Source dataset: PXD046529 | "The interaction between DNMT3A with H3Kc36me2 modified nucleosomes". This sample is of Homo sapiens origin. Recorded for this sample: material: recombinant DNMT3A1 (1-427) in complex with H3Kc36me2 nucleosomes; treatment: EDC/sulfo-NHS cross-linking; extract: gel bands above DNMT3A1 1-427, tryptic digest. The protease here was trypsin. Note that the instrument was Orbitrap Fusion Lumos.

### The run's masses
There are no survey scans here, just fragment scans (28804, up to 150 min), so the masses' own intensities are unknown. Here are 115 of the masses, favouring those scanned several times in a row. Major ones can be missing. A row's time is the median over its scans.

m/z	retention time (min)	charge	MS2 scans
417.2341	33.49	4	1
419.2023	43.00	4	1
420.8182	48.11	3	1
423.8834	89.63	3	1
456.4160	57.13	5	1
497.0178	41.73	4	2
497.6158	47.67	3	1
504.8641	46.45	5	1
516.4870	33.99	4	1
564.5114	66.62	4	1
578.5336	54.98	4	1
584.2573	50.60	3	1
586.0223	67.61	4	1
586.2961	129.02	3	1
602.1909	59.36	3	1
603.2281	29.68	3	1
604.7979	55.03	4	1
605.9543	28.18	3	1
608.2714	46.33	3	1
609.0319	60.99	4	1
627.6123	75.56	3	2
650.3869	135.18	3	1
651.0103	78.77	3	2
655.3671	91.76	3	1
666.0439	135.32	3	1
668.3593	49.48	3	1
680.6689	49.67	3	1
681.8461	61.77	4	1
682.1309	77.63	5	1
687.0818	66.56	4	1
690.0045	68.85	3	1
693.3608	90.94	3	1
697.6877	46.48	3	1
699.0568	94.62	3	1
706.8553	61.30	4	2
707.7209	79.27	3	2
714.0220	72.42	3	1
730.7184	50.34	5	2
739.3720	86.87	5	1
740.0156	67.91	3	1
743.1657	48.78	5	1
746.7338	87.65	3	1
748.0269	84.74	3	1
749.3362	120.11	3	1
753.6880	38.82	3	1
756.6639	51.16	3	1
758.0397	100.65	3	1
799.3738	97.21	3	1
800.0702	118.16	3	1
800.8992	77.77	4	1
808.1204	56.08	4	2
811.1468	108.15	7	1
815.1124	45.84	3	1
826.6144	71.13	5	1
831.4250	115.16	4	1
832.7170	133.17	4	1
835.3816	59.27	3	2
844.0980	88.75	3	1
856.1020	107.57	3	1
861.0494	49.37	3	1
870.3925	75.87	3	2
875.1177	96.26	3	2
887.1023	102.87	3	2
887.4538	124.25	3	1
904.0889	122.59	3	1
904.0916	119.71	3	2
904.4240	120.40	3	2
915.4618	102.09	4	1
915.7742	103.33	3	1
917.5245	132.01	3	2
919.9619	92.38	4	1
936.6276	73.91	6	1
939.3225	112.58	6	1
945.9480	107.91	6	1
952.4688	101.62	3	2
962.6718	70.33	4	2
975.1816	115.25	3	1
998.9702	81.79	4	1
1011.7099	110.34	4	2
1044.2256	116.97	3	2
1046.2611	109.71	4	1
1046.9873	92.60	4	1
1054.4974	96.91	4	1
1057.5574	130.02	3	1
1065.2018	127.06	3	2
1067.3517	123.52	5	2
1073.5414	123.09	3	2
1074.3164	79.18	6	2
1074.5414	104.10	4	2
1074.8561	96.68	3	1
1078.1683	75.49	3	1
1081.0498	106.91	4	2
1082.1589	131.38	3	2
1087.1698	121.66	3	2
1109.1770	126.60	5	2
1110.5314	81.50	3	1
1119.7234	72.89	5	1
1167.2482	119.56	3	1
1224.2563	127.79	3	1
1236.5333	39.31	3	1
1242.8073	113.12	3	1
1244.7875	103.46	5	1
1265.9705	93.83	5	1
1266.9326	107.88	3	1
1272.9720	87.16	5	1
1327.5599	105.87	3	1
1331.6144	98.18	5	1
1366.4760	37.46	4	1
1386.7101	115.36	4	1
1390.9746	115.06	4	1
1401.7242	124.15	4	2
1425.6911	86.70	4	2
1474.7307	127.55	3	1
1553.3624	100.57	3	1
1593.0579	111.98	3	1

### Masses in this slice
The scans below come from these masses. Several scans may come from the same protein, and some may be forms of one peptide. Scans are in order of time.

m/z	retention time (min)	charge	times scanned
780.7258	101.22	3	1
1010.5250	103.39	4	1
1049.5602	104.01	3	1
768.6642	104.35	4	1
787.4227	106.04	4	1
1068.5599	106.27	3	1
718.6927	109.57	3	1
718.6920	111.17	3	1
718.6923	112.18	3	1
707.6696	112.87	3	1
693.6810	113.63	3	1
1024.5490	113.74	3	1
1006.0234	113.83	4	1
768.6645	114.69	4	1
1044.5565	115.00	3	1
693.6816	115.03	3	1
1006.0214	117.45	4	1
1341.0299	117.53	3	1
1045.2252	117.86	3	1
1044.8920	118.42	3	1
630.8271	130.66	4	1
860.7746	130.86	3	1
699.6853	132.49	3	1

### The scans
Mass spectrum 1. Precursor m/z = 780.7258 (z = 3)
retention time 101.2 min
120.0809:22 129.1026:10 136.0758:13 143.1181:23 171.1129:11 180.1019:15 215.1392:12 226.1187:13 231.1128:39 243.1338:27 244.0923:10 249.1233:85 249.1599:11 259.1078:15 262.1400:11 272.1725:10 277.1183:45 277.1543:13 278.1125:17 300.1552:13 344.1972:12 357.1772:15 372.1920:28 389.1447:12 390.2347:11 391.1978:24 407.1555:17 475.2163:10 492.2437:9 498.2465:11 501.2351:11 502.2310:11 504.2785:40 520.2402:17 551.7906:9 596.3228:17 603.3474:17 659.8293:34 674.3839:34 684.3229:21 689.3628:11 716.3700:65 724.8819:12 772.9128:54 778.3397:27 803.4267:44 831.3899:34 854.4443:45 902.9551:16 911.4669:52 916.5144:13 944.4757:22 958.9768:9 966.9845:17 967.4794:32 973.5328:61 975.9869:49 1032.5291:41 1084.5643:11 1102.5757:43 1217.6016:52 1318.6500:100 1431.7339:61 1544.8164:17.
Putative peptide: EFLENYLLTDEGLEAVNKDK (secure)
Protein: Maltose/maltodextrin-binding periplasmic protein (malE, P0AEX9, Escherichia coli)
Fragment assignments: 120.0809 is F immonium; 129.1026 is y1-18; 136.0758 is Y immonium; 143.1181 is internal GL-28; 171.1129 is internal GL; 215.1392 is internal LT; 243.1338 is internal LE; 244.0923 is internal EN; 249.1233 is a2; 249.1599 is internal YL-28; 259.1078 is b2-18; 262.1400 is y2; 277.1183 is b2; 277.1543 is internal YL; 278.1125 is internal NY; 300.1552 is internal EGL; 357.1772 is internal LEN; 372.1920 is b3-18; 389.1447 is internal ENY-18; 390.2347 is y3; 391.1978 is internal NYL; 407.1555 is internal ENY; 501.2351 is b4-18; 504.2785 is y4; 520.2402 is internal LENY; 551.7906 is y10(2+); 603.3474 is y5; 659.8293 is y12(2+); 674.3839 is y6; 716.3700 is y13(2+); 772.9128 is y14(2+); 778.3397 is b6-18; 803.4267 is y7; 854.4443 is y15(2+); 902.9551 is y16-17(2+); 911.4669 is y16(2+); 916.5144 is y8; 966.9845 is y17-18(2+); 967.4794 is y17-17(2+); 973.5328 is y9; 975.9869 is y17(2+); 1032.5291 is y18(2+); 1084.5643 is y10-18; 1102.5757 is y10; 1217.6016 is y11; 1318.6500 is y12; 1431.7339 is y13; 1544.8164 is y14

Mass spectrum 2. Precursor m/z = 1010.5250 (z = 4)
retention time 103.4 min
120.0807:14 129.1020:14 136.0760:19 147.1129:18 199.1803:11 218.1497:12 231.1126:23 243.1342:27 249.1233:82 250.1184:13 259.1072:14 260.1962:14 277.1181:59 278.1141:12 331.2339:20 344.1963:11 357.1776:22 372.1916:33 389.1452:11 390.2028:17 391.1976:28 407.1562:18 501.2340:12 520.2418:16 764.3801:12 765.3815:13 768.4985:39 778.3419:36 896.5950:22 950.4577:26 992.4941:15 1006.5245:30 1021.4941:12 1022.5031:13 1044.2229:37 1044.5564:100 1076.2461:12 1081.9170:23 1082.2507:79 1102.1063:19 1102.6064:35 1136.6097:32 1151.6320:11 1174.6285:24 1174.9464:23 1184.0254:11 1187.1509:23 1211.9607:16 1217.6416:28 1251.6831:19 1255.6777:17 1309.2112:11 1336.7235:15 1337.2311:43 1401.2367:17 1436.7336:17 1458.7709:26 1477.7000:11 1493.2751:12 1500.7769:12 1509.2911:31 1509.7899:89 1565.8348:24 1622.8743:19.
Against scan 1, this peptide measures about 1698.92 Da heavier. Recurring here: scan 1's b2. Shifted by that mass, divided by the ion's charge: that scan's y10(2+) to 1401.2367 (y26(2+) here), y12(2+) to 1509.2911 (y28(2+) here), y13(2+) to 1565.8348 (y29(2+) here).
Putative peptide: EFLENYLLTDEGLEAVNKDKPLGAVALKSYEEELAK (probable)
Protein: Maltose/maltodextrin-binding periplasmic protein (malE, P0AEX9, Escherichia coli)
Fragment assignments: 120.0807 is F immonium; 129.1020 is y1-18; 136.0760 is Y immonium; 147.1129 is y1; 218.1497 is y2; 243.1342 is internal LE; 249.1233 is a2; 250.1184 is internal NY-28; 259.1072 is b2-18; 277.1181 is b2; 278.1141 is internal NY; 331.2339 is y3; 357.1776 is internal LEN; 372.1916 is b3-18; 389.1452 is internal ENY-18; 390.2028 is b3; 391.1976 is internal NYL; 407.1562 is internal ENY; 501.2340 is b4-18; 520.2418 is internal LENY; 778.3419 is b6-18; 950.4577 is y8-18; 1006.5245 is y28(3+); 1022.5031 is b8; 1044.2229 is y29(3+); 1044.5564 is y29(3+) 13C; 1081.9170 is y30(3+); 1082.2507 is y30(3+) 13C; 1102.1063 is y20(2+); 1102.6064 is y20(2+) 13C; 1151.6320 is y21(2+); 1187.1509 is y22(2+); 1251.6831 is y23(2+); 1336.7235 is y25(2+); 1337.2311 is y25(2+) 13C; 1401.2367 is y26(2+); 1458.7709 is y27(2+); 1500.7769 is y28-17(2+); 1509.2911 is y28(2+); 1509.7899 is y28(2+) 13C; 1565.8348 is y29(2+)

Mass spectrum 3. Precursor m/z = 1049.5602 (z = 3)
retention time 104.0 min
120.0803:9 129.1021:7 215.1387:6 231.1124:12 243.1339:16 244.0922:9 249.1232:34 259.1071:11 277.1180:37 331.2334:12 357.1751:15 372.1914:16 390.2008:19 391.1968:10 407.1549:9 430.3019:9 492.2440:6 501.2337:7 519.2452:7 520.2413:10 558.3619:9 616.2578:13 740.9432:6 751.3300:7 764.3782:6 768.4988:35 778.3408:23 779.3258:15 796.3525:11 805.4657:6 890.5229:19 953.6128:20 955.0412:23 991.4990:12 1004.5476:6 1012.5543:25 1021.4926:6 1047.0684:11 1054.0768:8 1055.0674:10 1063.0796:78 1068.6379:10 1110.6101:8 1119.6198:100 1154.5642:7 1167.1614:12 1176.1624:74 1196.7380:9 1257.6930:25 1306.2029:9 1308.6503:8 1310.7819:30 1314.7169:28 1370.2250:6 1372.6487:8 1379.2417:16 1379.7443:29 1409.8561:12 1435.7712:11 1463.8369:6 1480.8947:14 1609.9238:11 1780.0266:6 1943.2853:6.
Relative to scan 1, the neutral mass is about 806.50 Da heavier. The peaks in common include that scan's b2. Shifted by that mass: that scan's y2 to 1068.6379 (y10 here), y3 to 1196.7380 (y11 here), y4 to 1310.7819 (y12 here), y5 to 1409.8561 (y13 here), y6 to 1480.8947 (y14 here).
Putative peptide: EFLENYLLTDEGLEAVNKDK[+57.0215]PLGAVALK (favoured)
Protein: Maltose/maltodextrin-binding periplasmic protein (malE, P0AEX9, Escherichia coli), if the peptide is right
Fragment assignments: 120.0803 is F immonium; 129.1021 is y1-18; 215.1387 is internal LT; 243.1339 is internal LE; 244.0922 is internal EN; 249.1232 is a2; 259.1071 is b2-18; 277.1180 is b2; 331.2334 is y3; 357.1751 is internal LEN; 372.1914 is b3-18; 390.2008 is b3; 391.1968 is internal NYL; 407.1549 is internal ENY; 430.3019 is y4; 501.2337 is b4-18; 519.2452 is b4; 520.2413 is internal LENY; 558.3619 is y6; 616.2578 is b5-17; 740.9432 is y14(2+); 768.4988 is y8; 778.3408 is b6-18; 779.3258 is b6-17; 796.3525 is b6; 805.4657 is y15(2+); 890.5229 is y17(2+); 953.6128 is y9; 955.0412 is y18(2+); 1012.5543 is y19(2+); 1054.0768 is y20-18(2+); 1063.0796 is y20(2+); 1068.6379 is y10; 1110.6101 is y21-18(2+); 1119.6198 is y21(2+); 1167.1614 is y22-18(2+); 1176.1624 is y22(2+); 1196.7380 is y11; 1257.6930 is y23(2+); 1306.2029 is y24-17(2+); 1310.7819 is y12; 1314.7169 is y24(2+); 1370.2250 is y25-18(2+); 1379.2417 is y25(2+); 1379.7443 is y25(2+) 13C; 1409.8561 is y13; 1435.7712 is y26(2+); 1480.8947 is y14; 1609.9238 is y15; 1780.0266 is y17

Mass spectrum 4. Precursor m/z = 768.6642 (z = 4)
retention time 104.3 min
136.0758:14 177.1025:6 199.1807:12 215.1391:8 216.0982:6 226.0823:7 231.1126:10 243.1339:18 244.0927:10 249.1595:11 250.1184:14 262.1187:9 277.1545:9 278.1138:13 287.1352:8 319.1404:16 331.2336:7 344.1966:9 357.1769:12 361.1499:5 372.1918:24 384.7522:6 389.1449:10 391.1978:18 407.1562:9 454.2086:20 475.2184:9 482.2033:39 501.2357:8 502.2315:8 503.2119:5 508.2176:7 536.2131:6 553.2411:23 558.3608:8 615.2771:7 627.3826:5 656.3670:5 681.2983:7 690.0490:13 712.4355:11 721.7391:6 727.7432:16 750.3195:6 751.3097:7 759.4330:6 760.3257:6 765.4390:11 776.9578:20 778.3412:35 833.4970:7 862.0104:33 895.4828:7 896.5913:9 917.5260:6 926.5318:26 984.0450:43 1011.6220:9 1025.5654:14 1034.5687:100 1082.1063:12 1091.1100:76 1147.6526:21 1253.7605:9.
Putative peptide: [-18.0106]-EFLENYLLTDEGLEAVNKDKPLGAVALK (favoured)
Protein: Maltose/maltodextrin-binding periplasmic protein (malE, P0AEX9, Escherichia coli), if the peptide is right
Fragment assignments: 136.0758 is Y immonium; 215.1391 is internal LT; 216.0982 is internal EN-28; 226.0823 is internal EN-18; 231.1126 is a2; 243.1339 is internal LE; 244.0927 is internal EN; 249.1595 is internal YL-28; 250.1184 is internal NY-28; 277.1545 is internal YL; 278.1138 is internal NY; 331.2336 is y3; 344.1966 is a3; 357.1769 is internal LEN; 372.1918 is b3; 384.7522 is y8(2+); 389.1449 is internal ENY-18; 391.1978 is internal NYL; 407.1562 is internal ENY; 501.2357 is b4; 558.3608 is y6; 615.2771 is b5; 627.3826 is y12(2+); 656.3670 is y19(3+); 690.0490 is y20(3+); 712.4355 is y14(2+); 727.7432 is y21(3+); 760.3257 is b6-18; 765.4390 is y22(3+); 776.9578 is y15(2+); 778.3412 is b6; 833.4970 is y16(2+); 862.0104 is y17(2+); 896.5913 is y9; 917.5260 is y18-18(2+); 926.5318 is y18(2+); 984.0450 is y19(2+); 1011.6220 is y10; 1025.5654 is y20-18(2+); 1034.5687 is y20(2+); 1082.1063 is y21-18(2+); 1091.1100 is y21(2+); 1147.6526 is y22(2+); 1253.7605 is y12

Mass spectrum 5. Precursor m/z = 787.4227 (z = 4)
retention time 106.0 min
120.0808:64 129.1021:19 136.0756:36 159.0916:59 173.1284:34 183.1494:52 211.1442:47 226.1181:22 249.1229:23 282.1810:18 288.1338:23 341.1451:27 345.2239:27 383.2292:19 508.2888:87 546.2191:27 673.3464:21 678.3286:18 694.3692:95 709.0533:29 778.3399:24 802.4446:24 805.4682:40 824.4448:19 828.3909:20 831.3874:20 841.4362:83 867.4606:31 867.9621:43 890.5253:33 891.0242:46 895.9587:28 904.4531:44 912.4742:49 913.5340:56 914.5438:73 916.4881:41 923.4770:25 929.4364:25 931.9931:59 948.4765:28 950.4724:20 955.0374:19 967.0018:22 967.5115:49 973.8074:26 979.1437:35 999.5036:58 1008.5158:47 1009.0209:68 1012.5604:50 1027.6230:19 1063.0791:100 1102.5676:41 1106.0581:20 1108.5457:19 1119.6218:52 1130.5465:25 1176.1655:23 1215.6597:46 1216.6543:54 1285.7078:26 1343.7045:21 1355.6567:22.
Putative peptide: EFLENYLLTDEGLEAVNKDK[+57.0215]PLGAVALK (outside chance); alternatively EFLENYLLTDEGLEAVNK[+57.0215]DKPLGAVALK (outside chance)
Protein: Maltose/maltodextrin-binding periplasmic protein (malE, P0AEX9, Escherichia coli), if the peptide is right
Fragment assignments for the first candidate: 120.0808 is F immonium; 129.1021 is y1-18; 136.0756 is Y immonium; 249.1229 is a2; 709.0533 is y20(3+); 778.3399 is b6-18; 805.4682 is y15(2+); 890.5253 is y17(2+); 891.0242 is y17(2+) 13C; 955.0374 is y18(2+); 1012.5604 is y19(2+); 1063.0791 is y20(2+); 1119.6218 is y21(2+); 1176.1655 is y22(2+)

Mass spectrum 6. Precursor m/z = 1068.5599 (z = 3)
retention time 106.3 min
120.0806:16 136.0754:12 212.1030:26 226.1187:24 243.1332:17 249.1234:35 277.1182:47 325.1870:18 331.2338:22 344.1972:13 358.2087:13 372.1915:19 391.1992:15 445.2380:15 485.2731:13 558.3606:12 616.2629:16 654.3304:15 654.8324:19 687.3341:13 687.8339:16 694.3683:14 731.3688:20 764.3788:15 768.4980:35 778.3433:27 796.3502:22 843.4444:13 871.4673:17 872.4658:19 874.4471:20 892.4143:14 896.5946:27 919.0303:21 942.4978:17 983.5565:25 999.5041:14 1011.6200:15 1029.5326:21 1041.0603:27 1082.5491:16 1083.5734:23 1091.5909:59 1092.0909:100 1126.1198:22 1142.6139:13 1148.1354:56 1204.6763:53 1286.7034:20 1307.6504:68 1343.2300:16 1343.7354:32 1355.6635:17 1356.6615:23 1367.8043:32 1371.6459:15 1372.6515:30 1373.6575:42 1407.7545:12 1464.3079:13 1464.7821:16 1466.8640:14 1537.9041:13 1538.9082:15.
Relative to scan 2, this peptide measures about 835.41 Da lighter. Recurring here: that scan's b2. Moved by the same mass, divided by the ion's charge: that scan's y25(2+) to 919.0303 (y17(2+) here), y27(2+) to 1041.0603 (y19(2+) here), y28(2+) to 1091.5909 (y20(2+) here), y29(2+) to 1148.1354 (y21(2+) here).
Putative peptide: EFLENYLLTDEGLEAVNK[+114.0317]DKPLGAVALK (probable)
Protein: Maltose/maltodextrin-binding periplasmic protein (malE, P0AEX9, Escherichia coli)
Fragment assignments: 120.0806 is F immonium; 136.0754 is Y immonium; 243.1332 is internal LE; 249.1234 is a2; 277.1182 is b2; 331.2338 is y3; 372.1915 is b3-18; 391.1992 is internal NYL; 558.3606 is y6; 616.2629 is b5-17; 768.4980 is y8; 778.3433 is b6-18; 796.3502 is b6; 892.4143 is b7-17; 896.5946 is y9; 919.0303 is y17(2+); 983.5565 is y18(2+); 1011.6200 is y10; 1041.0603 is y19(2+); 1091.5909 is y20(2+); 1092.0909 is y20(2+) 13C; 1148.1354 is y21(2+); 1204.6763 is y22(2+); 1343.2300 is y24(2+); 1343.7354 is y24(2+) 13C; 1367.8043 is y12; 1407.7545 is y25(2+); 1464.3079 is y26(2+); 1466.8640 is y13; 1537.9041 is y14; 1538.9082 is y14 13C

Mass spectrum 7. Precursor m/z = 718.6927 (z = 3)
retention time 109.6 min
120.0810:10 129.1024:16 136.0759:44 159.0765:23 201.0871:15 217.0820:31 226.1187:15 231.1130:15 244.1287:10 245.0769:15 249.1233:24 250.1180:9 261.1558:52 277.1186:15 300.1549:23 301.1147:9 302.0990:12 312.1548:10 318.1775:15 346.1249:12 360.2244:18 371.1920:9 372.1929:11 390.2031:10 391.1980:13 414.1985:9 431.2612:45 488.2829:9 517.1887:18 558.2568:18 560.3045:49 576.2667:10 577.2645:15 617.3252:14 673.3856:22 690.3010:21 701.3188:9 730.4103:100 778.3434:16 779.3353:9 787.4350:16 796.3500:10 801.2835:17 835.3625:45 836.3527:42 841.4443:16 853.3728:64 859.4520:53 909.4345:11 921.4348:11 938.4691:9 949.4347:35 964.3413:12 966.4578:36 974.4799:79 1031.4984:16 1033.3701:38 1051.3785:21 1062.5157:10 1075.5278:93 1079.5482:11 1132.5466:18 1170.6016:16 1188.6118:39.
Putative peptide: EFLE[+57.0215]NYLLTDEGLEAVNK (favoured)
Protein: Maltose/maltodextrin-binding periplasmic protein (malE, P0AEX9, Escherichia coli), if the peptide is right
Fragment assignments: 120.0810 is F immonium; 129.1024 is y1-18; 136.0759 is Y immonium; 201.0871 is internal EA; 217.0820 is internal TD; 244.1287 is y2-17; 245.0769 is internal DE; 249.1233 is a2; 261.1558 is y2; 277.1186 is b2; 300.1549 is internal LE[+57.0215]; 301.1147 is internal E[+57.0215]N; 302.0990 is internal DEG; 346.1249 is internal TDE; 360.2244 is y3; 371.1920 is internal GLEA; 372.1929 is b3-18; 390.2031 is b3; 391.1980 is internal NYL; 414.1985 is internal LE[+57.0215]N; 431.2612 is y4; 558.2568 is b4-18; 560.3045 is y5; 576.2667 is b4; 577.2645 is internal LE[+57.0215]NY; 673.3856 is y6; 730.4103 is y7; 835.3625 is b6-18; 836.3527 is b6-17; 841.4443 is y8-18; 853.3728 is b6; 859.4520 is y8; 938.4691 is a7; 949.4347 is b7-17; 966.4578 is b7; 974.4799 is y9; 1062.5157 is b8-17; 1075.5278 is y10; 1079.5482 is b8; 1170.6016 is y11-18; 1188.6118 is y11

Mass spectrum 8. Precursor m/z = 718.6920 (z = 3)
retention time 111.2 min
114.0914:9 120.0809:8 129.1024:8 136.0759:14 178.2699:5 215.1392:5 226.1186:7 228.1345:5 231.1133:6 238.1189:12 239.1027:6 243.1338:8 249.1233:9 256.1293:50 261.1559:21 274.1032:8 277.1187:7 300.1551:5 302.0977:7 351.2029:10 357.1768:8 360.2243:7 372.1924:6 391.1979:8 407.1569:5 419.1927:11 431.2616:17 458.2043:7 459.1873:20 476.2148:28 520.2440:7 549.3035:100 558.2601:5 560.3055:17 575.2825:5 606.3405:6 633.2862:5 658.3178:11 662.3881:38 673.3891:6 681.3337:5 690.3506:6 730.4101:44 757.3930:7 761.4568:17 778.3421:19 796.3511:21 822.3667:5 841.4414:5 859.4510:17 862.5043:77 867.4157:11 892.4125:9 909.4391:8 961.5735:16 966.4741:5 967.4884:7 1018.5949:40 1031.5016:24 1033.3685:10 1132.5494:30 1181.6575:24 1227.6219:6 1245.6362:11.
Relative to scan 1, this peptide measures about 186.10 Da lighter. The peaks in common include that scan's b2. Shifted by that mass: scan 1's y8 to 730.4101 (y7 here), y11 to 1031.5016 (y9 here), y12 to 1132.5494 (y10 here), y13 to 1245.6362 (y11 here).
Putative peptide: EFLENYLLTD[+57.0215]EGLEAVNK (favoured)
Protein: Maltose/maltodextrin-binding periplasmic protein (malE, P0AEX9, Escherichia coli), if the peptide is right
Fragment assignments: 120.0809 is F immonium; 129.1024 is y1-18; 136.0759 is Y immonium; 249.1233 is a2; 261.1559 is y2; 277.1187 is b2; 300.1551 is internal EGL; 357.1768 is internal LEN; 360.2243 is y3; 372.1924 is b3-18; 391.1979 is internal NYL; 407.1569 is internal ENY; 431.2616 is y4; 520.2440 is internal LENY; 558.2601 is y10-17(2+); 560.3055 is y5; 633.2862 is b5; 673.3891 is y6; 730.4101 is y7; 778.3421 is b6-18; 796.3511 is b6; 841.4414 is y8-18; 859.4510 is y8; 892.4125 is b7-17; 909.4391 is b7; 1031.5016 is y9; 1132.5494 is y10; 1227.6219 is y11-18; 1245.6362 is y11

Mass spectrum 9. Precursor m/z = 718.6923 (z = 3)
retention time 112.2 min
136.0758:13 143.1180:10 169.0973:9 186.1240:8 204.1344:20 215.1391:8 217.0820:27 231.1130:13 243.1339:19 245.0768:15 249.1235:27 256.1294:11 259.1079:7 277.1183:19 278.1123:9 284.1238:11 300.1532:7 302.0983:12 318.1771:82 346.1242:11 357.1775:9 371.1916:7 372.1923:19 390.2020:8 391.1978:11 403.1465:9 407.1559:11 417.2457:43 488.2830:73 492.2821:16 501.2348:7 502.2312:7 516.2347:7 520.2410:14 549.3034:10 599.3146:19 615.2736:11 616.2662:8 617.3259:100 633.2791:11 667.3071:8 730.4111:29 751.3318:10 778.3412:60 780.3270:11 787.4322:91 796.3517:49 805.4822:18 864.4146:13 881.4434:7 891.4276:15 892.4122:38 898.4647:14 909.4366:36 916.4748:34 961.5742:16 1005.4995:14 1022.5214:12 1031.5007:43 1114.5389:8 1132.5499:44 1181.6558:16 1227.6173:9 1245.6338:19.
Putative peptide: unknown

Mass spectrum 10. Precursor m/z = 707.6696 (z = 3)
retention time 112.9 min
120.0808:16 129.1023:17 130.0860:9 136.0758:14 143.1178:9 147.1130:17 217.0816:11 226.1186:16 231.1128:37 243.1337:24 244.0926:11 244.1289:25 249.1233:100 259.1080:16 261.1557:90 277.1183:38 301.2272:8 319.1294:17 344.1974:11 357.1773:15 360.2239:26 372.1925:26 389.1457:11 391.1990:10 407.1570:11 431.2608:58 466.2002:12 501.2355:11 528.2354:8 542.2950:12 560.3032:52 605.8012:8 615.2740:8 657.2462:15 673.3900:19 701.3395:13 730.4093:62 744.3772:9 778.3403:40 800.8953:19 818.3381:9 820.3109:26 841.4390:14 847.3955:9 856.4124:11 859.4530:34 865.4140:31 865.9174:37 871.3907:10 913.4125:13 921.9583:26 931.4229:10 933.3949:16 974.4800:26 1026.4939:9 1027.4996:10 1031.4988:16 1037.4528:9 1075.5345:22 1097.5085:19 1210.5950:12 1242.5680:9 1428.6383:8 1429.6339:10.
Putative peptide: EFLENYLLTDEGLEAVNK and an aluminium ion in place of three protons (+23.958 Da), position not fixed by the fragments (probable)
Protein: Maltose/maltodextrin-binding periplasmic protein (malE, P0AEX9, Escherichia coli)
Fragment assignments: 120.0808 is F immonium; 129.1023 is y1-18; 130.0860 is y1-17; 136.0758 is Y immonium; 147.1130 is y1; 217.0816 is internal TD; 243.1337 is internal LE; 244.1289 is y2-17; 249.1233 is a2; 259.1080 is b2-18; 261.1557 is y2; 277.1183 is b2; 360.2239 is y3; 372.1925 is b3-18; 391.1990 is internal NYL; 431.2608 is y4; 542.2950 is y5-18; 560.3032 is y5; 657.2462 is b5; 673.3900 is y6; 730.4093 is y7; 820.3109 is b6; 841.4390 is y8-18; 859.4530 is y8; 933.3949 is b7; 974.4800 is y9; 1075.5345 is y10

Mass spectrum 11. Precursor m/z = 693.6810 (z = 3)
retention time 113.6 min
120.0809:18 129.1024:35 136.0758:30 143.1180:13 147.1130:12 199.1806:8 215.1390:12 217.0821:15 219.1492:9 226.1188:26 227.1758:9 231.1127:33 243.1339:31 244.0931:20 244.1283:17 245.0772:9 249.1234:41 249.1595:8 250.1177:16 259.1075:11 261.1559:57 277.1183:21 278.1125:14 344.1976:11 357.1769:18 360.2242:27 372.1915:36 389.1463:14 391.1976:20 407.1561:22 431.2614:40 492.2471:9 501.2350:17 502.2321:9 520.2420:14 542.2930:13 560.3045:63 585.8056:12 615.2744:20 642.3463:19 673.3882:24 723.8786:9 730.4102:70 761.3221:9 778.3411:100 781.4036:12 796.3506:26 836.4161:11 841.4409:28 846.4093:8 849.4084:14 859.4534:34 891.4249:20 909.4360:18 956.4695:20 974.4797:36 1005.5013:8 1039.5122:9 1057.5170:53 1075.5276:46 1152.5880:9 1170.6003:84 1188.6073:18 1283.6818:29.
Against scan 10, the neutral mass is about 41.97 Da lighter. Shared peaks include scan 10's y2, y3, y4, y5, y6, y7, y8 and y9.
Putative peptide: EFLENYLLT[-18.0106]DEGLEAVNK (favoured); alternatively EFLENYLLTD[-18.0106]EGLEAVNK (outside chance)
Protein: Maltose/maltodextrin-binding periplasmic protein (malE, P0AEX9, Escherichia coli)
Fragment assignments for the first candidate: 120.0809 is F immonium; 129.1024 is y1-18; 136.0758 is Y immonium; 147.1130 is y1; 199.1806 is internal LL-28; 215.1390 is internal LE-28; 217.0821 is internal DE-28; 227.1758 is internal LL; 243.1339 is internal LE; 244.0931 is internal EN; 244.1283 is y2-17; 245.0772 is internal DE; 249.1234 is a2; 250.1177 is internal NY-28; 259.1075 is b2-18; 261.1559 is y2; 277.1183 is b2; 278.1125 is internal NY; 357.1769 is internal LEN; 360.2242 is y3; 372.1915 is b3-18; 389.1463 is internal ENY-18; 391.1976 is internal NYL; 407.1561 is internal ENY; 431.2614 is y4; 501.2350 is b4-18; 520.2420 is internal LENY; 542.2930 is y5-18; 560.3045 is y5; 585.8056 is y11(2+); 615.2744 is b5-18; 642.3463 is y12(2+); 673.3882 is y6; 723.8786 is y13(2+); 730.4102 is y7; 778.3411 is b6-18; 796.3506 is b6; 836.4161 is y15-18(2+); 841.4409 is y8-18; 859.4534 is y8; 891.4249 is b7-18; 909.4360 is b7; 956.4695 is y9-18; 974.4797 is y9; 1005.5013 is b8-17; 1039.5122 is y10-18; 1057.5170 is y10; 1152.5880 is y11-18; 1170.6003 is y11; 1283.6818 is y12

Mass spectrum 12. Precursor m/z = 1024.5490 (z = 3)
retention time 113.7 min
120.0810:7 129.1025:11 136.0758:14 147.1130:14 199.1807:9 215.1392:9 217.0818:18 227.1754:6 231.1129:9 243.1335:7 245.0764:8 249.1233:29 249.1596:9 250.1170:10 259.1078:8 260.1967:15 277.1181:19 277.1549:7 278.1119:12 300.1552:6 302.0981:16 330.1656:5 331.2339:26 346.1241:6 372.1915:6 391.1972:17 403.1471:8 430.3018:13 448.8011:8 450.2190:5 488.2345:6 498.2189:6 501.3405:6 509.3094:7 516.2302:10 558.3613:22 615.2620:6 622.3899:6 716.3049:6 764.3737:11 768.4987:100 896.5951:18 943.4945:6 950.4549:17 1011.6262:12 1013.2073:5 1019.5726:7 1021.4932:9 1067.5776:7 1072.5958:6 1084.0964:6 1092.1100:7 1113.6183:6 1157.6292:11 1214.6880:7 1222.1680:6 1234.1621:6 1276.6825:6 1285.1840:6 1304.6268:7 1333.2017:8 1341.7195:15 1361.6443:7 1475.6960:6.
Putative peptide: EFLENYLLTDEGLE[-18.0106]AVNKDKPLGAVALK (outside chance); alternatively EFLENYLLTDE[-18.0106]GLEAVNKDKPLGAVALK (outside chance); alternatively EFLE[-18.0106]NYLLTDEGLEAVNKDKPLGAVALK (outside chance); alternatively EFLENYLLTD[-18.0106]EGLEAVNKDKPLGAVALK (outside chance)
Protein: Maltose/maltodextrin-binding periplasmic protein (malE, P0AEX9, Escherichia coli), if the peptide is right
Fragment assignments for the first candidate: 120.0810 is F immonium; 129.1025 is y1-18; 136.0758 is Y immonium; 147.1130 is y1; 199.1807 is internal LL-28; 215.1392 is internal LT; 217.0818 is internal TD; 227.1754 is internal LL; 243.1335 is internal LE; 245.0764 is internal DE; 249.1233 is a2; 249.1596 is internal YL-28; 250.1170 is internal NY-28; 259.1078 is b2-18; 260.1967 is y2; 277.1181 is b2; 277.1549 is internal YL; 278.1119 is internal NY; 300.1552 is internal EGL; 302.0981 is internal DEG; 330.1656 is internal LTD; 331.2339 is y3; 346.1241 is internal TDE; 372.1915 is b3-18; 391.1972 is internal NYL; 403.1471 is internal TDEG; 430.3018 is y4; 448.8011 is y9(2+); 501.3405 is y5; 509.3094 is internal PLGAVA; 558.3613 is y6; 768.4987 is y8; 896.5951 is y9; 1011.6262 is y10; 1333.2017 is y25-17(2+); 1341.7195 is y25(2+)

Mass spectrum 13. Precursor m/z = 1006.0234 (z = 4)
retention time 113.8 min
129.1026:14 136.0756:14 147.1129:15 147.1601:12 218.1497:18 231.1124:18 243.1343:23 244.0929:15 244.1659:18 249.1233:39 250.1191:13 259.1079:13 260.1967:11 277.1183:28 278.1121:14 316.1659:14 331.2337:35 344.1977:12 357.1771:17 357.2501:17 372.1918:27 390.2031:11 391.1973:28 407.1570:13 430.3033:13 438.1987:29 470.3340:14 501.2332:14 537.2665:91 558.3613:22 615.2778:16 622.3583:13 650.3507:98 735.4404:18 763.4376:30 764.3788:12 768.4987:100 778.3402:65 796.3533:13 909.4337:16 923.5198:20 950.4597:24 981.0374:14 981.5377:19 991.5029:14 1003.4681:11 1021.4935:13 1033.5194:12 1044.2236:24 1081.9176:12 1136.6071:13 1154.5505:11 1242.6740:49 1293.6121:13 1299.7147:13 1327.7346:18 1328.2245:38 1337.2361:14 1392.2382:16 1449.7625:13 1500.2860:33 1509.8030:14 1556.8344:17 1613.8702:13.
Putative peptide: EFLENYLLTDEGLE[-18.0106]AVNKDKPLGAVALKSYEEELAK (outside chance); alternatively EFLENYLLTDEGLEAVNKDKPLGAVALKSYE[-18.0106]EELAK (outside chance); alternatively EFLENYLLTDEGLEAVNKDKPLGAVALKSYEE[-18.0106]ELAK (outside chance); alternatively EFLENYLLTDEGLEAVNKDKPLGAVALKSYEEE[-18.0106]LAK (outside chance)
Protein: Maltose/maltodextrin-binding periplasmic protein (malE, P0AEX9, Escherichia coli), if the peptide is right
Fragment assignments for the first candidate: 129.1026 is y1-18; 136.0756 is Y immonium; 147.1129 is y1; 218.1497 is y2; 249.1233 is a2; 259.1079 is b2-18; 277.1183 is b2; 331.2337 is y3; 357.1771 is internal LEN; 372.1918 is b3-18; 390.2031 is b3; 391.1973 is internal NYL; 407.1570 is internal ENY; 501.2332 is b4-18; 615.2778 is b5-18; 778.3402 is b6-18; 796.3533 is b6; 909.4337 is b7; 923.5198 is y17(2+); 950.4597 is y8-18; 981.0374 is y18(2+); 981.5377 is y18(2+) 13C; 1242.6740 is y23(2+); 1327.7346 is y25(2+); 1392.2382 is y26(2+); 1449.7625 is y27(2+); 1500.2860 is y28(2+); 1556.8344 is y29(2+)

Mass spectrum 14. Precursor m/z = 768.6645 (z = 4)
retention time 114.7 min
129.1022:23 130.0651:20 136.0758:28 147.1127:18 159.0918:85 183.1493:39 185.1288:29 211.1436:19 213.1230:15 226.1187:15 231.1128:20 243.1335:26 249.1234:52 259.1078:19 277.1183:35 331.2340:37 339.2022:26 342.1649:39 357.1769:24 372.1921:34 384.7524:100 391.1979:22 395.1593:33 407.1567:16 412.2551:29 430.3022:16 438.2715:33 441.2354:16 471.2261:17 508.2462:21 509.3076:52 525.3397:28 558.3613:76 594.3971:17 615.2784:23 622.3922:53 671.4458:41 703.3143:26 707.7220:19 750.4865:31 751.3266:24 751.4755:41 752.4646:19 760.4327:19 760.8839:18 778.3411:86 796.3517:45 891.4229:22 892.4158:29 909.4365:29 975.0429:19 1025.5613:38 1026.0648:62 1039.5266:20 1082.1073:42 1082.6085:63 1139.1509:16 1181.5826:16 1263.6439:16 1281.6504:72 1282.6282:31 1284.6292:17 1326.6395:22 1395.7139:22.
Putative peptide: EFLENYLLTDE[-18.0106]GLEAVNKDKPLGAVALK (outside chance); alternatively EFLENYLLTDEGLE[-18.0106]AVNKDKPLGAVALK (outside chance); alternatively EFLENYLLTD[-18.0106]EGLEAVNKDKPLGAVALK (outside chance); alternatively EFLENYLLTDEGLEAVNKD[-18.0106]KPLGAVALK (outside chance)
Protein: Maltose/maltodextrin-binding periplasmic protein (malE, P0AEX9, Escherichia coli), if the peptide is right
Fragment assignments for the first candidate: 129.1022 is y1-18; 136.0758 is Y immonium; 147.1127 is y1; 183.1493 is internal PL-28; 185.1288 is internal AL; 211.1436 is internal PL; 243.1335 is internal LE; 249.1234 is a2; 259.1078 is b2-18; 277.1183 is b2; 331.2340 is y3; 339.2022 is internal PLGA; 357.1769 is internal LEN; 372.1921 is b3-18; 384.7524 is y8(2+); 391.1979 is internal NYL; 407.1567 is internal ENY; 430.3022 is y4; 438.2715 is internal PLGAV; 509.3076 is internal PLGAVA; 558.3613 is y6; 615.2784 is b5-18; 671.4458 is y7; 751.4755 is y8-17; 778.3411 is b6-18; 796.3517 is b6; 891.4229 is b7-18; 892.4158 is b7-17; 909.4365 is b7; 975.0429 is y19(2+); 1025.5613 is y20(2+); 1026.0648 is y20(2+) 13C; 1082.1073 is y21(2+); 1082.6085 is y21(2+) 13C

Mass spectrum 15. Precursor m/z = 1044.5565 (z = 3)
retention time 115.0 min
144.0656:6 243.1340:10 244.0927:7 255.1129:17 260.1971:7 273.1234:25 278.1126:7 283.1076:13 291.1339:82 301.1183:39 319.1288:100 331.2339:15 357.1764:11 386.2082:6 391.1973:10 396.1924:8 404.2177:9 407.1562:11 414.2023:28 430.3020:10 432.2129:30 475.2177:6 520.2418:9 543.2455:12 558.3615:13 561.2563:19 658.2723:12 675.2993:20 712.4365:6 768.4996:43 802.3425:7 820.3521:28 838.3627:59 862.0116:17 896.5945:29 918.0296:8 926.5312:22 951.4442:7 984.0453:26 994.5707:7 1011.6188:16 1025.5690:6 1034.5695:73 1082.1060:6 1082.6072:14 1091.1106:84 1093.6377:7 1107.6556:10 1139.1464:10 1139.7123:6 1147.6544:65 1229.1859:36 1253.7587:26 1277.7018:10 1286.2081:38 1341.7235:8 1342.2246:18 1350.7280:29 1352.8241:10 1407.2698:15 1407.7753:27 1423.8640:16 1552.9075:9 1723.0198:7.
Relative to scan 6, this peptide measures about 72.01 Da lighter. The peaks in common include that scan's y3, y6, y8, y9 and y10.
Putative peptide: [+42.0106]-EFLENYLLTDEGLEAVNKDKPLGAVALK (favoured)
Protein: Maltose/maltodextrin-binding periplasmic protein (malE, P0AEX9, Escherichia coli), if the peptide is right
Fragment assignments: 144.0656 is a1; 243.1340 is internal LE; 244.0927 is internal EN; 260.1971 is y2; 278.1126 is internal NY; 291.1339 is a2; 301.1183 is b2-18; 319.1288 is b2; 331.2339 is y3; 357.1764 is internal LEN; 391.1973 is internal NYL; 404.2177 is a3; 407.1562 is internal ENY; 414.2023 is b3-18; 430.3020 is y4; 432.2129 is b3; 520.2418 is internal LENY; 543.2455 is b4-18; 558.3615 is y6; 561.2563 is b4; 658.2723 is b5-17; 675.2993 is b5; 712.4365 is y14(2+); 768.4996 is y8; 820.3521 is b6-18; 838.3627 is b6; 862.0116 is y17(2+); 896.5945 is y9; 926.5312 is y18(2+); 951.4442 is b7; 984.0453 is y19(2+); 1011.6188 is y10; 1025.5690 is y20-18(2+); 1034.5695 is y20(2+); 1082.1060 is y21-18(2+); 1082.6072 is y21-17(2+); 1091.1106 is y21(2+); 1139.1464 is y22-17(2+); 1139.7123 is y11; 1147.6544 is y22(2+); 1229.1859 is y23(2+); 1253.7587 is y12; 1277.7018 is y24-17(2+); 1286.2081 is y24(2+); 1341.7235 is y25-18(2+); 1342.2246 is y25-17(2+); 1350.7280 is y25(2+); 1352.8241 is y13; 1407.2698 is y26(2+); 1407.7753 is y26(2+) 13C; 1423.8640 is y14; 1552.9075 is y15; 1723.0198 is y17

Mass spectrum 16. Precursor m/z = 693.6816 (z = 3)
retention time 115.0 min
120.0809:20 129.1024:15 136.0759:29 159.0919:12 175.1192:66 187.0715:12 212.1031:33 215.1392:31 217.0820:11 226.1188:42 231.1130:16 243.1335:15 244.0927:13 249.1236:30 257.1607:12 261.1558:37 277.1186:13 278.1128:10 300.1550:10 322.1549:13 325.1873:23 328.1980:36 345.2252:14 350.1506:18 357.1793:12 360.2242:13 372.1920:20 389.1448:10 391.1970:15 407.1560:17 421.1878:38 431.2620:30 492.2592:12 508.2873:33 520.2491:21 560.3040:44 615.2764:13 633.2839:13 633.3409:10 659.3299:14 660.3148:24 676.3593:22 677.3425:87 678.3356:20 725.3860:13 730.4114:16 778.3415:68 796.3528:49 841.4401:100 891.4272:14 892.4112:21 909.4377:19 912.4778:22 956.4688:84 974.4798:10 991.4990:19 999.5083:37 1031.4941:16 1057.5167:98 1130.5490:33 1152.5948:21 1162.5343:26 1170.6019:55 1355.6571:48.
Against scan 10, this peptide measures about 41.96 Da lighter. The peaks in common include that scan's b2, y2, y3, y4, y5 and y7.
Putative peptide: EFLENYLLTDE[-18.0106]GLEAVNK (favoured); alternatively EFLENYLLTD[-18.0106]EGLEAVNK (outside chance)
Protein: Maltose/maltodextrin-binding periplasmic protein (malE, P0AEX9, Escherichia coli)
Fragment assignments for the first candidate: 120.0809 is F immonium; 129.1024 is y1-18; 136.0759 is Y immonium; 215.1392 is internal LT; 217.0820 is internal TD; 243.1335 is internal LE; 244.0927 is internal EN; 249.1236 is a2; 261.1558 is y2; 277.1186 is b2; 278.1128 is internal NY; 300.1550 is internal GLE; 357.1793 is internal LEN; 360.2242 is y3; 372.1920 is b3-18; 389.1448 is internal ENY-18; 391.1970 is internal NYL; 407.1560 is internal ENY; 431.2620 is y4; 560.3040 is y5; 615.2764 is b5-18; 633.2839 is b5; 633.3409 is y12-18(2+); 730.4114 is y7; 778.3415 is b6-18; 796.3528 is b6; 841.4401 is y8; 891.4272 is b7-18; 892.4112 is b7-17; 909.4377 is b7; 956.4688 is y9; 1057.5167 is y10; 1152.5948 is y11-18; 1170.6019 is y11

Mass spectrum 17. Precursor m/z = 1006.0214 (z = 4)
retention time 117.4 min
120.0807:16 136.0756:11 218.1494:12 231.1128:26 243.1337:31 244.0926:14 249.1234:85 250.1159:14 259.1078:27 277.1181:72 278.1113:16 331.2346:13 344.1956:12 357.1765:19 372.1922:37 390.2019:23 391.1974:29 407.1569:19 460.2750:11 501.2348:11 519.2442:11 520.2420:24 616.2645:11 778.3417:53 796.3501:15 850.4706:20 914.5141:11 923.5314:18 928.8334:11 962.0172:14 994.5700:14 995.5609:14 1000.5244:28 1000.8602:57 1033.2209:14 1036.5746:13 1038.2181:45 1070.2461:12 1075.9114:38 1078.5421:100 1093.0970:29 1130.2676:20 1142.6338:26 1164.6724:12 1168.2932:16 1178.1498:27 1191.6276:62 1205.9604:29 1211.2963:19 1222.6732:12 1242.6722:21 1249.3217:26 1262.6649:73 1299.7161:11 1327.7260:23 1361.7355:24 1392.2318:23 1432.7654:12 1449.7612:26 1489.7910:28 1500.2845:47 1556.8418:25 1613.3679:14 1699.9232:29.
Putative peptide: EFLENYLLTDEGLEAVNKDKPLGAVALKSYE[-18.0106]EELAK (outside chance); alternatively EFLENYLLTDEGLEAVNKDKPLGAVALKSYEE[-18.0106]ELAK (outside chance); alternatively EFLENYLLTDEGLEAVNKDKPLGAVALKS[-18.0106]YEEELAK (outside chance)
Protein: Maltose/maltodextrin-binding periplasmic protein (malE, P0AEX9, Escherichia coli)
Fragment assignments for the first candidate: 120.0807 is F immonium; 136.0756 is Y immonium; 218.1494 is y2; 243.1337 is internal LE; 244.0926 is internal EN; 249.1234 is a2; 259.1078 is b2-18; 277.1181 is b2; 278.1113 is internal NY; 331.2346 is y3; 357.1765 is internal LEN; 372.1922 is b3-18; 390.2019 is b3; 391.1974 is internal NYL; 407.1569 is internal ENY; 460.2750 is y4; 501.2348 is b4-18; 519.2442 is b4; 520.2420 is internal LENY; 616.2645 is b5-17; 778.3417 is b6-18; 796.3501 is b6; 850.4706 is y16(2+); 914.5141 is y17(2+); 1000.5244 is y28(3+); 1000.8602 is y28(3+) 13C; 1038.2181 is y29(3+); 1075.9114 is y30(3+); 1078.5421 is y9; 1093.0970 is y20(2+); 1130.2676 is y31(3+); 1142.6338 is y21(2+); 1168.2932 is y32(3+); 1178.1498 is y22(2+); 1191.6276 is y10; 1211.2963 is y33(3+); 1242.6722 is y23(2+); 1262.6649 is y11; 1327.7260 is y25(2+); 1361.7355 is y12; 1392.2318 is y26(2+); 1432.7654 is y13; 1449.7612 is y27(2+); 1489.7910 is y14; 1500.2845 is y28(2+); 1613.3679 is y30(2+); 1699.9232 is y16

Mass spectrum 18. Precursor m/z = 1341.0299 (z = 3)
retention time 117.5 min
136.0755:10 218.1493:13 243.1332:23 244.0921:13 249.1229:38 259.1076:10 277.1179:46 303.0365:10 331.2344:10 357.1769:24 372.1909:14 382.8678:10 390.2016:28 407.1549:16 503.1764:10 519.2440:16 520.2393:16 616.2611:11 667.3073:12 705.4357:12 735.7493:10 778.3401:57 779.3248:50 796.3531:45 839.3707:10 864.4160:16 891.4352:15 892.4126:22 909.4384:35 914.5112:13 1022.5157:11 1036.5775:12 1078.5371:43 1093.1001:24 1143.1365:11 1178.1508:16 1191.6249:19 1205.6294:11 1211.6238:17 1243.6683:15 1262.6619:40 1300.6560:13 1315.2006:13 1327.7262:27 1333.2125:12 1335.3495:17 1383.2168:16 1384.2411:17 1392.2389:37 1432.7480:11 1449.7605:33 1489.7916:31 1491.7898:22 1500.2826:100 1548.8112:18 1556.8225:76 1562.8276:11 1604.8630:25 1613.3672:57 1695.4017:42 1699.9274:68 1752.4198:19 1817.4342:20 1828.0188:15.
Putative peptide: EFLENYLLTDEGLEAVNKDKPLGAVALKSYE[-18.0106]EELAK (outside chance); alternatively EFLENYLLTDEGLEAVNKDKPLGAVALKSYEE[-18.0106]ELAK (outside chance); alternatively EFLENYLLTDEGLEAVNKDKPLGAVALKSYEEE[-18.0106]LAK (outside chance); alternatively EFLENYLLTDEGLEAVNKDKPLGAVALKS[-18.0106]YEEELAK (outside chance)
Protein: Maltose/maltodextrin-binding periplasmic protein (malE, P0AEX9, Escherichia coli)
Fragment assignments for the first candidate: 136.0755 is Y immonium; 218.1493 is y2; 243.1332 is internal LE; 244.0921 is internal EN; 249.1229 is a2; 259.1076 is b2-18; 277.1179 is b2; 331.2344 is y3; 357.1769 is internal LEN; 372.1909 is b3-18; 390.2016 is b3; 407.1549 is internal ENY; 519.2440 is b4; 520.2393 is internal LENY; 616.2611 is b5-17; 778.3401 is b6-18; 779.3248 is b6-17; 796.3531 is b6; 891.4352 is b7-18; 892.4126 is b7-17; 909.4384 is b7; 914.5112 is y17(2+); 1022.5157 is b8; 1078.5371 is y9; 1093.1001 is y20(2+); 1178.1508 is y22(2+); 1191.6249 is y10; 1262.6619 is y11; 1327.7262 is y25(2+); 1335.3495 is parent-17(3+); 1392.2389 is y26(2+); 1449.7605 is y27(2+); 1489.7916 is y14; 1500.2826 is y28(2+); 1556.8225 is y29(2+); 1604.8630 is y30-17(2+); 1613.3672 is y30(2+); 1699.9274 is y16; 1828.0188 is y17

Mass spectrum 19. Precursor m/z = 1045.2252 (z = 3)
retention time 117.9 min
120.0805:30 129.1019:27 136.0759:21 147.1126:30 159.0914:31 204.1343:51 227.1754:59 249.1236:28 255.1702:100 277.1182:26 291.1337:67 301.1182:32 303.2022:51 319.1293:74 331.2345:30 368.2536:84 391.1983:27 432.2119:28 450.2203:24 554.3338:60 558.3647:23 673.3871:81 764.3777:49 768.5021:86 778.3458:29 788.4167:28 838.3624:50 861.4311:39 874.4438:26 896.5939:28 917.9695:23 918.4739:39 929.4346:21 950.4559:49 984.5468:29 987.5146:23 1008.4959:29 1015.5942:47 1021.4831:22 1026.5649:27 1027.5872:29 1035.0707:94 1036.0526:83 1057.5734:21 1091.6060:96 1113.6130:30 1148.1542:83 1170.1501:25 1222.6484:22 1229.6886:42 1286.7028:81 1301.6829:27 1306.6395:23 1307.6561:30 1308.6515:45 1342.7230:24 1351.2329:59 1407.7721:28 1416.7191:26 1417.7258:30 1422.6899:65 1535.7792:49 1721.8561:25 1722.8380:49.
Putative peptide: [+42.0106]-EFLENYLLTDEGLEAVNKDKPLGAVALK via the M+2 peak (probable)
Protein: Maltose/maltodextrin-binding periplasmic protein (malE, P0AEX9, Escherichia coli)
Fragment assignments: 120.0805 is F immonium; 129.1019 is y1-18; 136.0759 is Y immonium; 147.1126 is y1; 291.1337 is a2; 301.1182 is b2-18; 319.1293 is b2; 331.2345 is y3; 432.2119 is b3; 558.3647 is y6; 768.5021 is y8; 838.3624 is b6; 896.5939 is y9; 1307.6561 is b23-17(2+)

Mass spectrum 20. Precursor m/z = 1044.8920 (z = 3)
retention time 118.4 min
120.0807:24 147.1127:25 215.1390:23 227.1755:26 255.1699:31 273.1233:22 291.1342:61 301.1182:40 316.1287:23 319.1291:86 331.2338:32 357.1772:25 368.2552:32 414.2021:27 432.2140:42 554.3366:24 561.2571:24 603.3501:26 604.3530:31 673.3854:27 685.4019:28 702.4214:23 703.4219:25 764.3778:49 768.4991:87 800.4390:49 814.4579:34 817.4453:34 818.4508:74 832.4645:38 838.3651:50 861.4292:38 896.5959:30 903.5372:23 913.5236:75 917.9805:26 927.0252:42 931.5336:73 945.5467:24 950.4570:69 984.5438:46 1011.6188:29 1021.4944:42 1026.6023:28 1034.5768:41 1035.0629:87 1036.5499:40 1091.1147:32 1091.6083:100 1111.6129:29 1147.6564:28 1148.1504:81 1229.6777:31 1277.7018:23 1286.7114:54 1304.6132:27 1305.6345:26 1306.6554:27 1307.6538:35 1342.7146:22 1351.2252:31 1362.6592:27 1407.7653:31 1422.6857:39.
Putative peptide: [+42.0106]-EFLENYLLTDEGLEAVNKDKPLGAVALK via the M+1 peak (favoured)
Protein: Maltose/maltodextrin-binding periplasmic protein (malE, P0AEX9, Escherichia coli), if the peptide is right
Fragment assignments: 120.0807 is F immonium; 147.1127 is y1; 291.1342 is a2; 301.1182 is b2-18; 319.1291 is b2; 331.2338 is y3; 357.1772 is internal LEN; 414.2021 is b3-18; 432.2140 is b3; 561.2571 is b4; 768.4991 is y8; 838.3651 is b6; 896.5959 is y9; 1011.6188 is y10; 1034.5768 is y20(2+); 1091.1147 is y21(2+); 1091.6083 is y21(2+) 13C; 1147.6564 is y22(2+); 1148.1504 is y22(2+) 13C; 1277.7018 is y24-17(2+); 1307.6538 is b23-17(2+)

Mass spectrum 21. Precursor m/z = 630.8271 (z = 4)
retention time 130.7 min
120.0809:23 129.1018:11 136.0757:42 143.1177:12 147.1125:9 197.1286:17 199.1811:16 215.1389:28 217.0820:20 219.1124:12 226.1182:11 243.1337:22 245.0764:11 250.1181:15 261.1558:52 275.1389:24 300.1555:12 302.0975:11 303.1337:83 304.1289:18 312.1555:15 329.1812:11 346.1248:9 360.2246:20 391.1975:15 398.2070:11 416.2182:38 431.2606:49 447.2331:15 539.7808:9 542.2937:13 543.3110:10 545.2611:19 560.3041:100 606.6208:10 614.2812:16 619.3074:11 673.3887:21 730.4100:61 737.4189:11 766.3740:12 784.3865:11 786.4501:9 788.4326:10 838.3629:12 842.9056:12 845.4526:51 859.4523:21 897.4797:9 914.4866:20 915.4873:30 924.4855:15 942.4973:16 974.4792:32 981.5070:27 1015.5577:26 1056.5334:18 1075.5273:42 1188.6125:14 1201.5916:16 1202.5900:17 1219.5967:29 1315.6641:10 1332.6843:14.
Putative peptide: ELAKEFLE[-18.0106]NYLLTDEGLEAVNK (uncertain); alternatively ELAKE[-18.0106]FLENYLLTDEGLEAVNK (uncertain)
Protein: Maltose/maltodextrin-binding periplasmic protein (malE, P0AEX9, Escherichia coli)
Fragment assignments for the first candidate: 120.0809 is F immonium; 129.1018 is y1-18; 136.0757 is Y immonium; 147.1125 is y1; 215.1389 is a2; 217.0820 is internal TD; 243.1337 is b2; 245.0764 is internal DE; 261.1558 is y2; 300.1555 is internal EGL; 302.0975 is internal DEG; 329.1812 is internal AKE; 346.1248 is internal TDE; 360.2246 is y3; 391.1975 is internal NYL; 431.2606 is y4; 542.2937 is y5-18; 560.3041 is y5; 673.3887 is y6; 730.4100 is y7; 859.4523 is y8; 924.4855 is b8-18; 942.4973 is b8; 974.4792 is y9; 1056.5334 is b9; 1075.5273 is y10; 1188.6125 is y11; 1201.5916 is b10-18; 1202.5900 is b10-18 13C; 1219.5967 is b10; 1315.6641 is b11-17; 1332.6843 is b11

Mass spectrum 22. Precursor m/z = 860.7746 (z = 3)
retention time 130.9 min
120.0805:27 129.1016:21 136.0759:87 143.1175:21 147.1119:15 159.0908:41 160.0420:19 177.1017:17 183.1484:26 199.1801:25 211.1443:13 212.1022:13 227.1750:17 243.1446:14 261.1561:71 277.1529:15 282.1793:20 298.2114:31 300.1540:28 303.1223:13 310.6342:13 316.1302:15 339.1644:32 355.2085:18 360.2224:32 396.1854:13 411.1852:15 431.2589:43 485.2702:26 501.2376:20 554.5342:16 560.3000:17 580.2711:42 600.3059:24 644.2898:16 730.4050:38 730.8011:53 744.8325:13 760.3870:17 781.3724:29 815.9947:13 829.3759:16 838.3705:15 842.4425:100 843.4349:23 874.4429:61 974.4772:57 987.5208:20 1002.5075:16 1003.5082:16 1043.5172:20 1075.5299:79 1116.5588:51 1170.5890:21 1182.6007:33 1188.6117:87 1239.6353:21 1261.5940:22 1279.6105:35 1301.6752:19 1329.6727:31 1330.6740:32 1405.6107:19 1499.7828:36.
Relative to scan 10, the neutral mass is about 459.32 Da heavier. The peaks in common include that scan's y1, y2, y3, y4, y5, y7, y9 and y10. Moved by the same mass: that scan's b5 to 1116.5588 (b9 here), b6 to 1279.6105 (b10 here).
Putative peptide: ELAK[+42.0106]EFLENYLLTDEGLEAVNK (uncertain); alternatively [+42.0106]-ELAKEFLENYLLTDEGLEAVNK (outside chance)
Protein: Maltose/maltodextrin-binding periplasmic protein (malE, P0AEX9, Escherichia coli), if the peptide is right
Fragment assignments for the first candidate: 120.0805 is F immonium; 129.1016 is y1-18; 136.0759 is Y immonium; 143.1175 is K(ac) immonium; 147.1119 is y1; 243.1446 is y2-18; 261.1561 is y2; 300.1540 is internal EGL; 360.2224 is y3; 431.2589 is y4; 560.3000 is y5; 730.4050 is y7; 760.3870 is b6; 781.3724 is y14-17(2+); 974.4772 is y9; 1002.5075 is b8; 1003.5082 is b8 13C; 1075.5299 is y10; 1116.5588 is b9; 1170.5890 is y11-18; 1188.6117 is y11; 1261.5940 is b10-18; 1279.6105 is b10; 1301.6752 is y12

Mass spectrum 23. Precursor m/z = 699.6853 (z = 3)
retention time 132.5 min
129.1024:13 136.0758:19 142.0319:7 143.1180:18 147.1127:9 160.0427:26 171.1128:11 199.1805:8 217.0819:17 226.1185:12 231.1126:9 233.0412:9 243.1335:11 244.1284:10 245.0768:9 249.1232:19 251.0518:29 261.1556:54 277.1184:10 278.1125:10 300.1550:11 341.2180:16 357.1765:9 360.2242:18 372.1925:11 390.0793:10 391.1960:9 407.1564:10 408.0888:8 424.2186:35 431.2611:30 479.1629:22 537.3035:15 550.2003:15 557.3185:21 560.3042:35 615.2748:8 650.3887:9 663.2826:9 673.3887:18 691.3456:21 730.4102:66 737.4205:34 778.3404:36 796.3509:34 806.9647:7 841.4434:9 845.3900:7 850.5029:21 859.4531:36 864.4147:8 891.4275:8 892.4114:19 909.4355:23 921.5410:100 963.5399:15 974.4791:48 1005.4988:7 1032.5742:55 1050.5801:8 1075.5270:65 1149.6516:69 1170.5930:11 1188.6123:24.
Compared with scan 10, this peptide measures about 23.95 Da lighter. Shared peaks include that scan's y3, y4, y5, y6, y7, y8, y9 and y10. Shifted by that mass: scan 10's b6 to 796.3509, b7 to 909.4355.
Putative peptide: EFLENYLLTDEGLEAVNK (secure)
Protein: Maltose/maltodextrin-binding periplasmic protein (malE, P0AEX9, Escherichia coli)
Fragment assignments: 129.1024 is y1-18; 136.0758 is Y immonium; 143.1180 is internal GL-28; 147.1127 is y1; 171.1128 is internal GL; 217.0819 is internal TD; 243.1335 is internal LE; 244.1284 is y2-17; 245.0768 is internal DE; 249.1232 is a2; 261.1556 is y2; 277.1184 is b2; 278.1125 is internal NY; 300.1550 is internal EGL; 357.1765 is internal LEN; 360.2242 is y3; 372.1925 is b3-18; 391.1960 is internal NYL; 407.1564 is internal ENY; 431.2611 is y4; 560.3042 is y5; 615.2748 is b5-18; 673.3887 is y6; 730.4102 is y7; 778.3404 is b6-18; 796.3509 is b6; 841.4434 is y8-18; 859.4531 is y8; 891.4275 is b7-18; 892.4114 is b7-17; 909.4355 is b7; 974.4791 is y9; 1005.4988 is b8-17; 1075.5270 is y10; 1170.5930 is y11-18; 1188.6123 is y11

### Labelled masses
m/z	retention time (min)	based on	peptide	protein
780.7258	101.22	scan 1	EFLENYLLTDEGLEAVNKDK	malE
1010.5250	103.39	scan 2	EFLENYLLTDEGLEAVNKDKPLGAVALKSYEEELAK	malE
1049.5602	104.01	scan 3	EFLENYLLTDEGLEAVNKDK[+57.0215]PLGAVALK (uncertain)	malE, if the peptide is right
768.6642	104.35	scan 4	[-18.0106]-EFLENYLLTDEGLEAVNKDKPLGAVALK (uncertain)	malE, if the peptide is right
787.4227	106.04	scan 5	EFLENYLLTDEGLEAVNKDK[+57.0215]PLGAVALK (only a guess)	malE, if the peptide is right
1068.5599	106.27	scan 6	EFLENYLLTDEGLEAVNK[+114.0317]DKPLGAVALK	malE
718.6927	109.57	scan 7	EFLE[+57.0215]NYLLTDEGLEAVNK (uncertain)	malE, if the peptide is right
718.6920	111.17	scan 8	EFLENYLLTD[+57.0215]EGLEAVNK (uncertain)	malE, if the peptide is right
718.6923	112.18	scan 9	unknown	-
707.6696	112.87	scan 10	EFLENYLLTDEGLEAVNK, carrying an aluminium ion in place of three protons (+23.958 Da) at an undetermined site	malE
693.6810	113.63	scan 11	EFLENYLLT[-18.0106]DEGLEAVNK (site uncertain)	malE
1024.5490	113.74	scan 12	EFLENYLLTDEGLE[-18.0106]AVNKDKPLGAVALK (only a guess)	malE, if the peptide is right
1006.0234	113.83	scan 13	EFLENYLLTDEGLE[-18.0106]AVNKDKPLGAVALKSYEEELAK (only a guess)	malE, if the peptide is right
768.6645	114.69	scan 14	EFLENYLLTDE[-18.0106]GLEAVNKDKPLGAVALK (only a guess)	malE, if the peptide is right
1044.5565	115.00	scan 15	[+42.0106]-EFLENYLLTDEGLEAVNKDKPLGAVALK (uncertain)	malE, if the peptide is right
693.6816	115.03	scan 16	EFLENYLLTDE[-18.0106]GLEAVNK (site uncertain)	malE
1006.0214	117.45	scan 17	EFLENYLLTDEGLEAVNKDKPLGAVALKSYE[-18.0106]EELAK (site uncertain)	malE
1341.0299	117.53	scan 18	EFLENYLLTDEGLEAVNKDKPLGAVALKSYE[-18.0106]EELAK (site uncertain)	malE
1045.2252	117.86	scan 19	[+42.0106]-EFLENYLLTDEGLEAVNKDKPLGAVALK via the M+2 peak	malE
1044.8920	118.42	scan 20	[+42.0106]-EFLENYLLTDEGLEAVNKDKPLGAVALK via the M+1 peak (uncertain)	malE, if the peptide is right
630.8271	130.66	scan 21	ELAKEFLE[-18.0106]NYLLTDEGLEAVNK (site uncertain)	malE
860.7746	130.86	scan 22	ELAK[+42.0106]EFLENYLLTDEGLEAVNK (uncertain)	malE, if the peptide is right
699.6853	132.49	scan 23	EFLENYLLTDEGLEAVNK	malE

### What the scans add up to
- Scans 1, 2, 6, 10, 11, 16, 17, 18, 19, 21 and 23: 5 peptides of Maltose/maltodextrin-binding periplasmic protein (malE, P0AEX9, Escherichia coli). These scans cover residues 300-339 of its 396 residues. Scans 3, 4, 5, 7, 8, 12, 13, 14, 15, 20 and 22 may belong here too.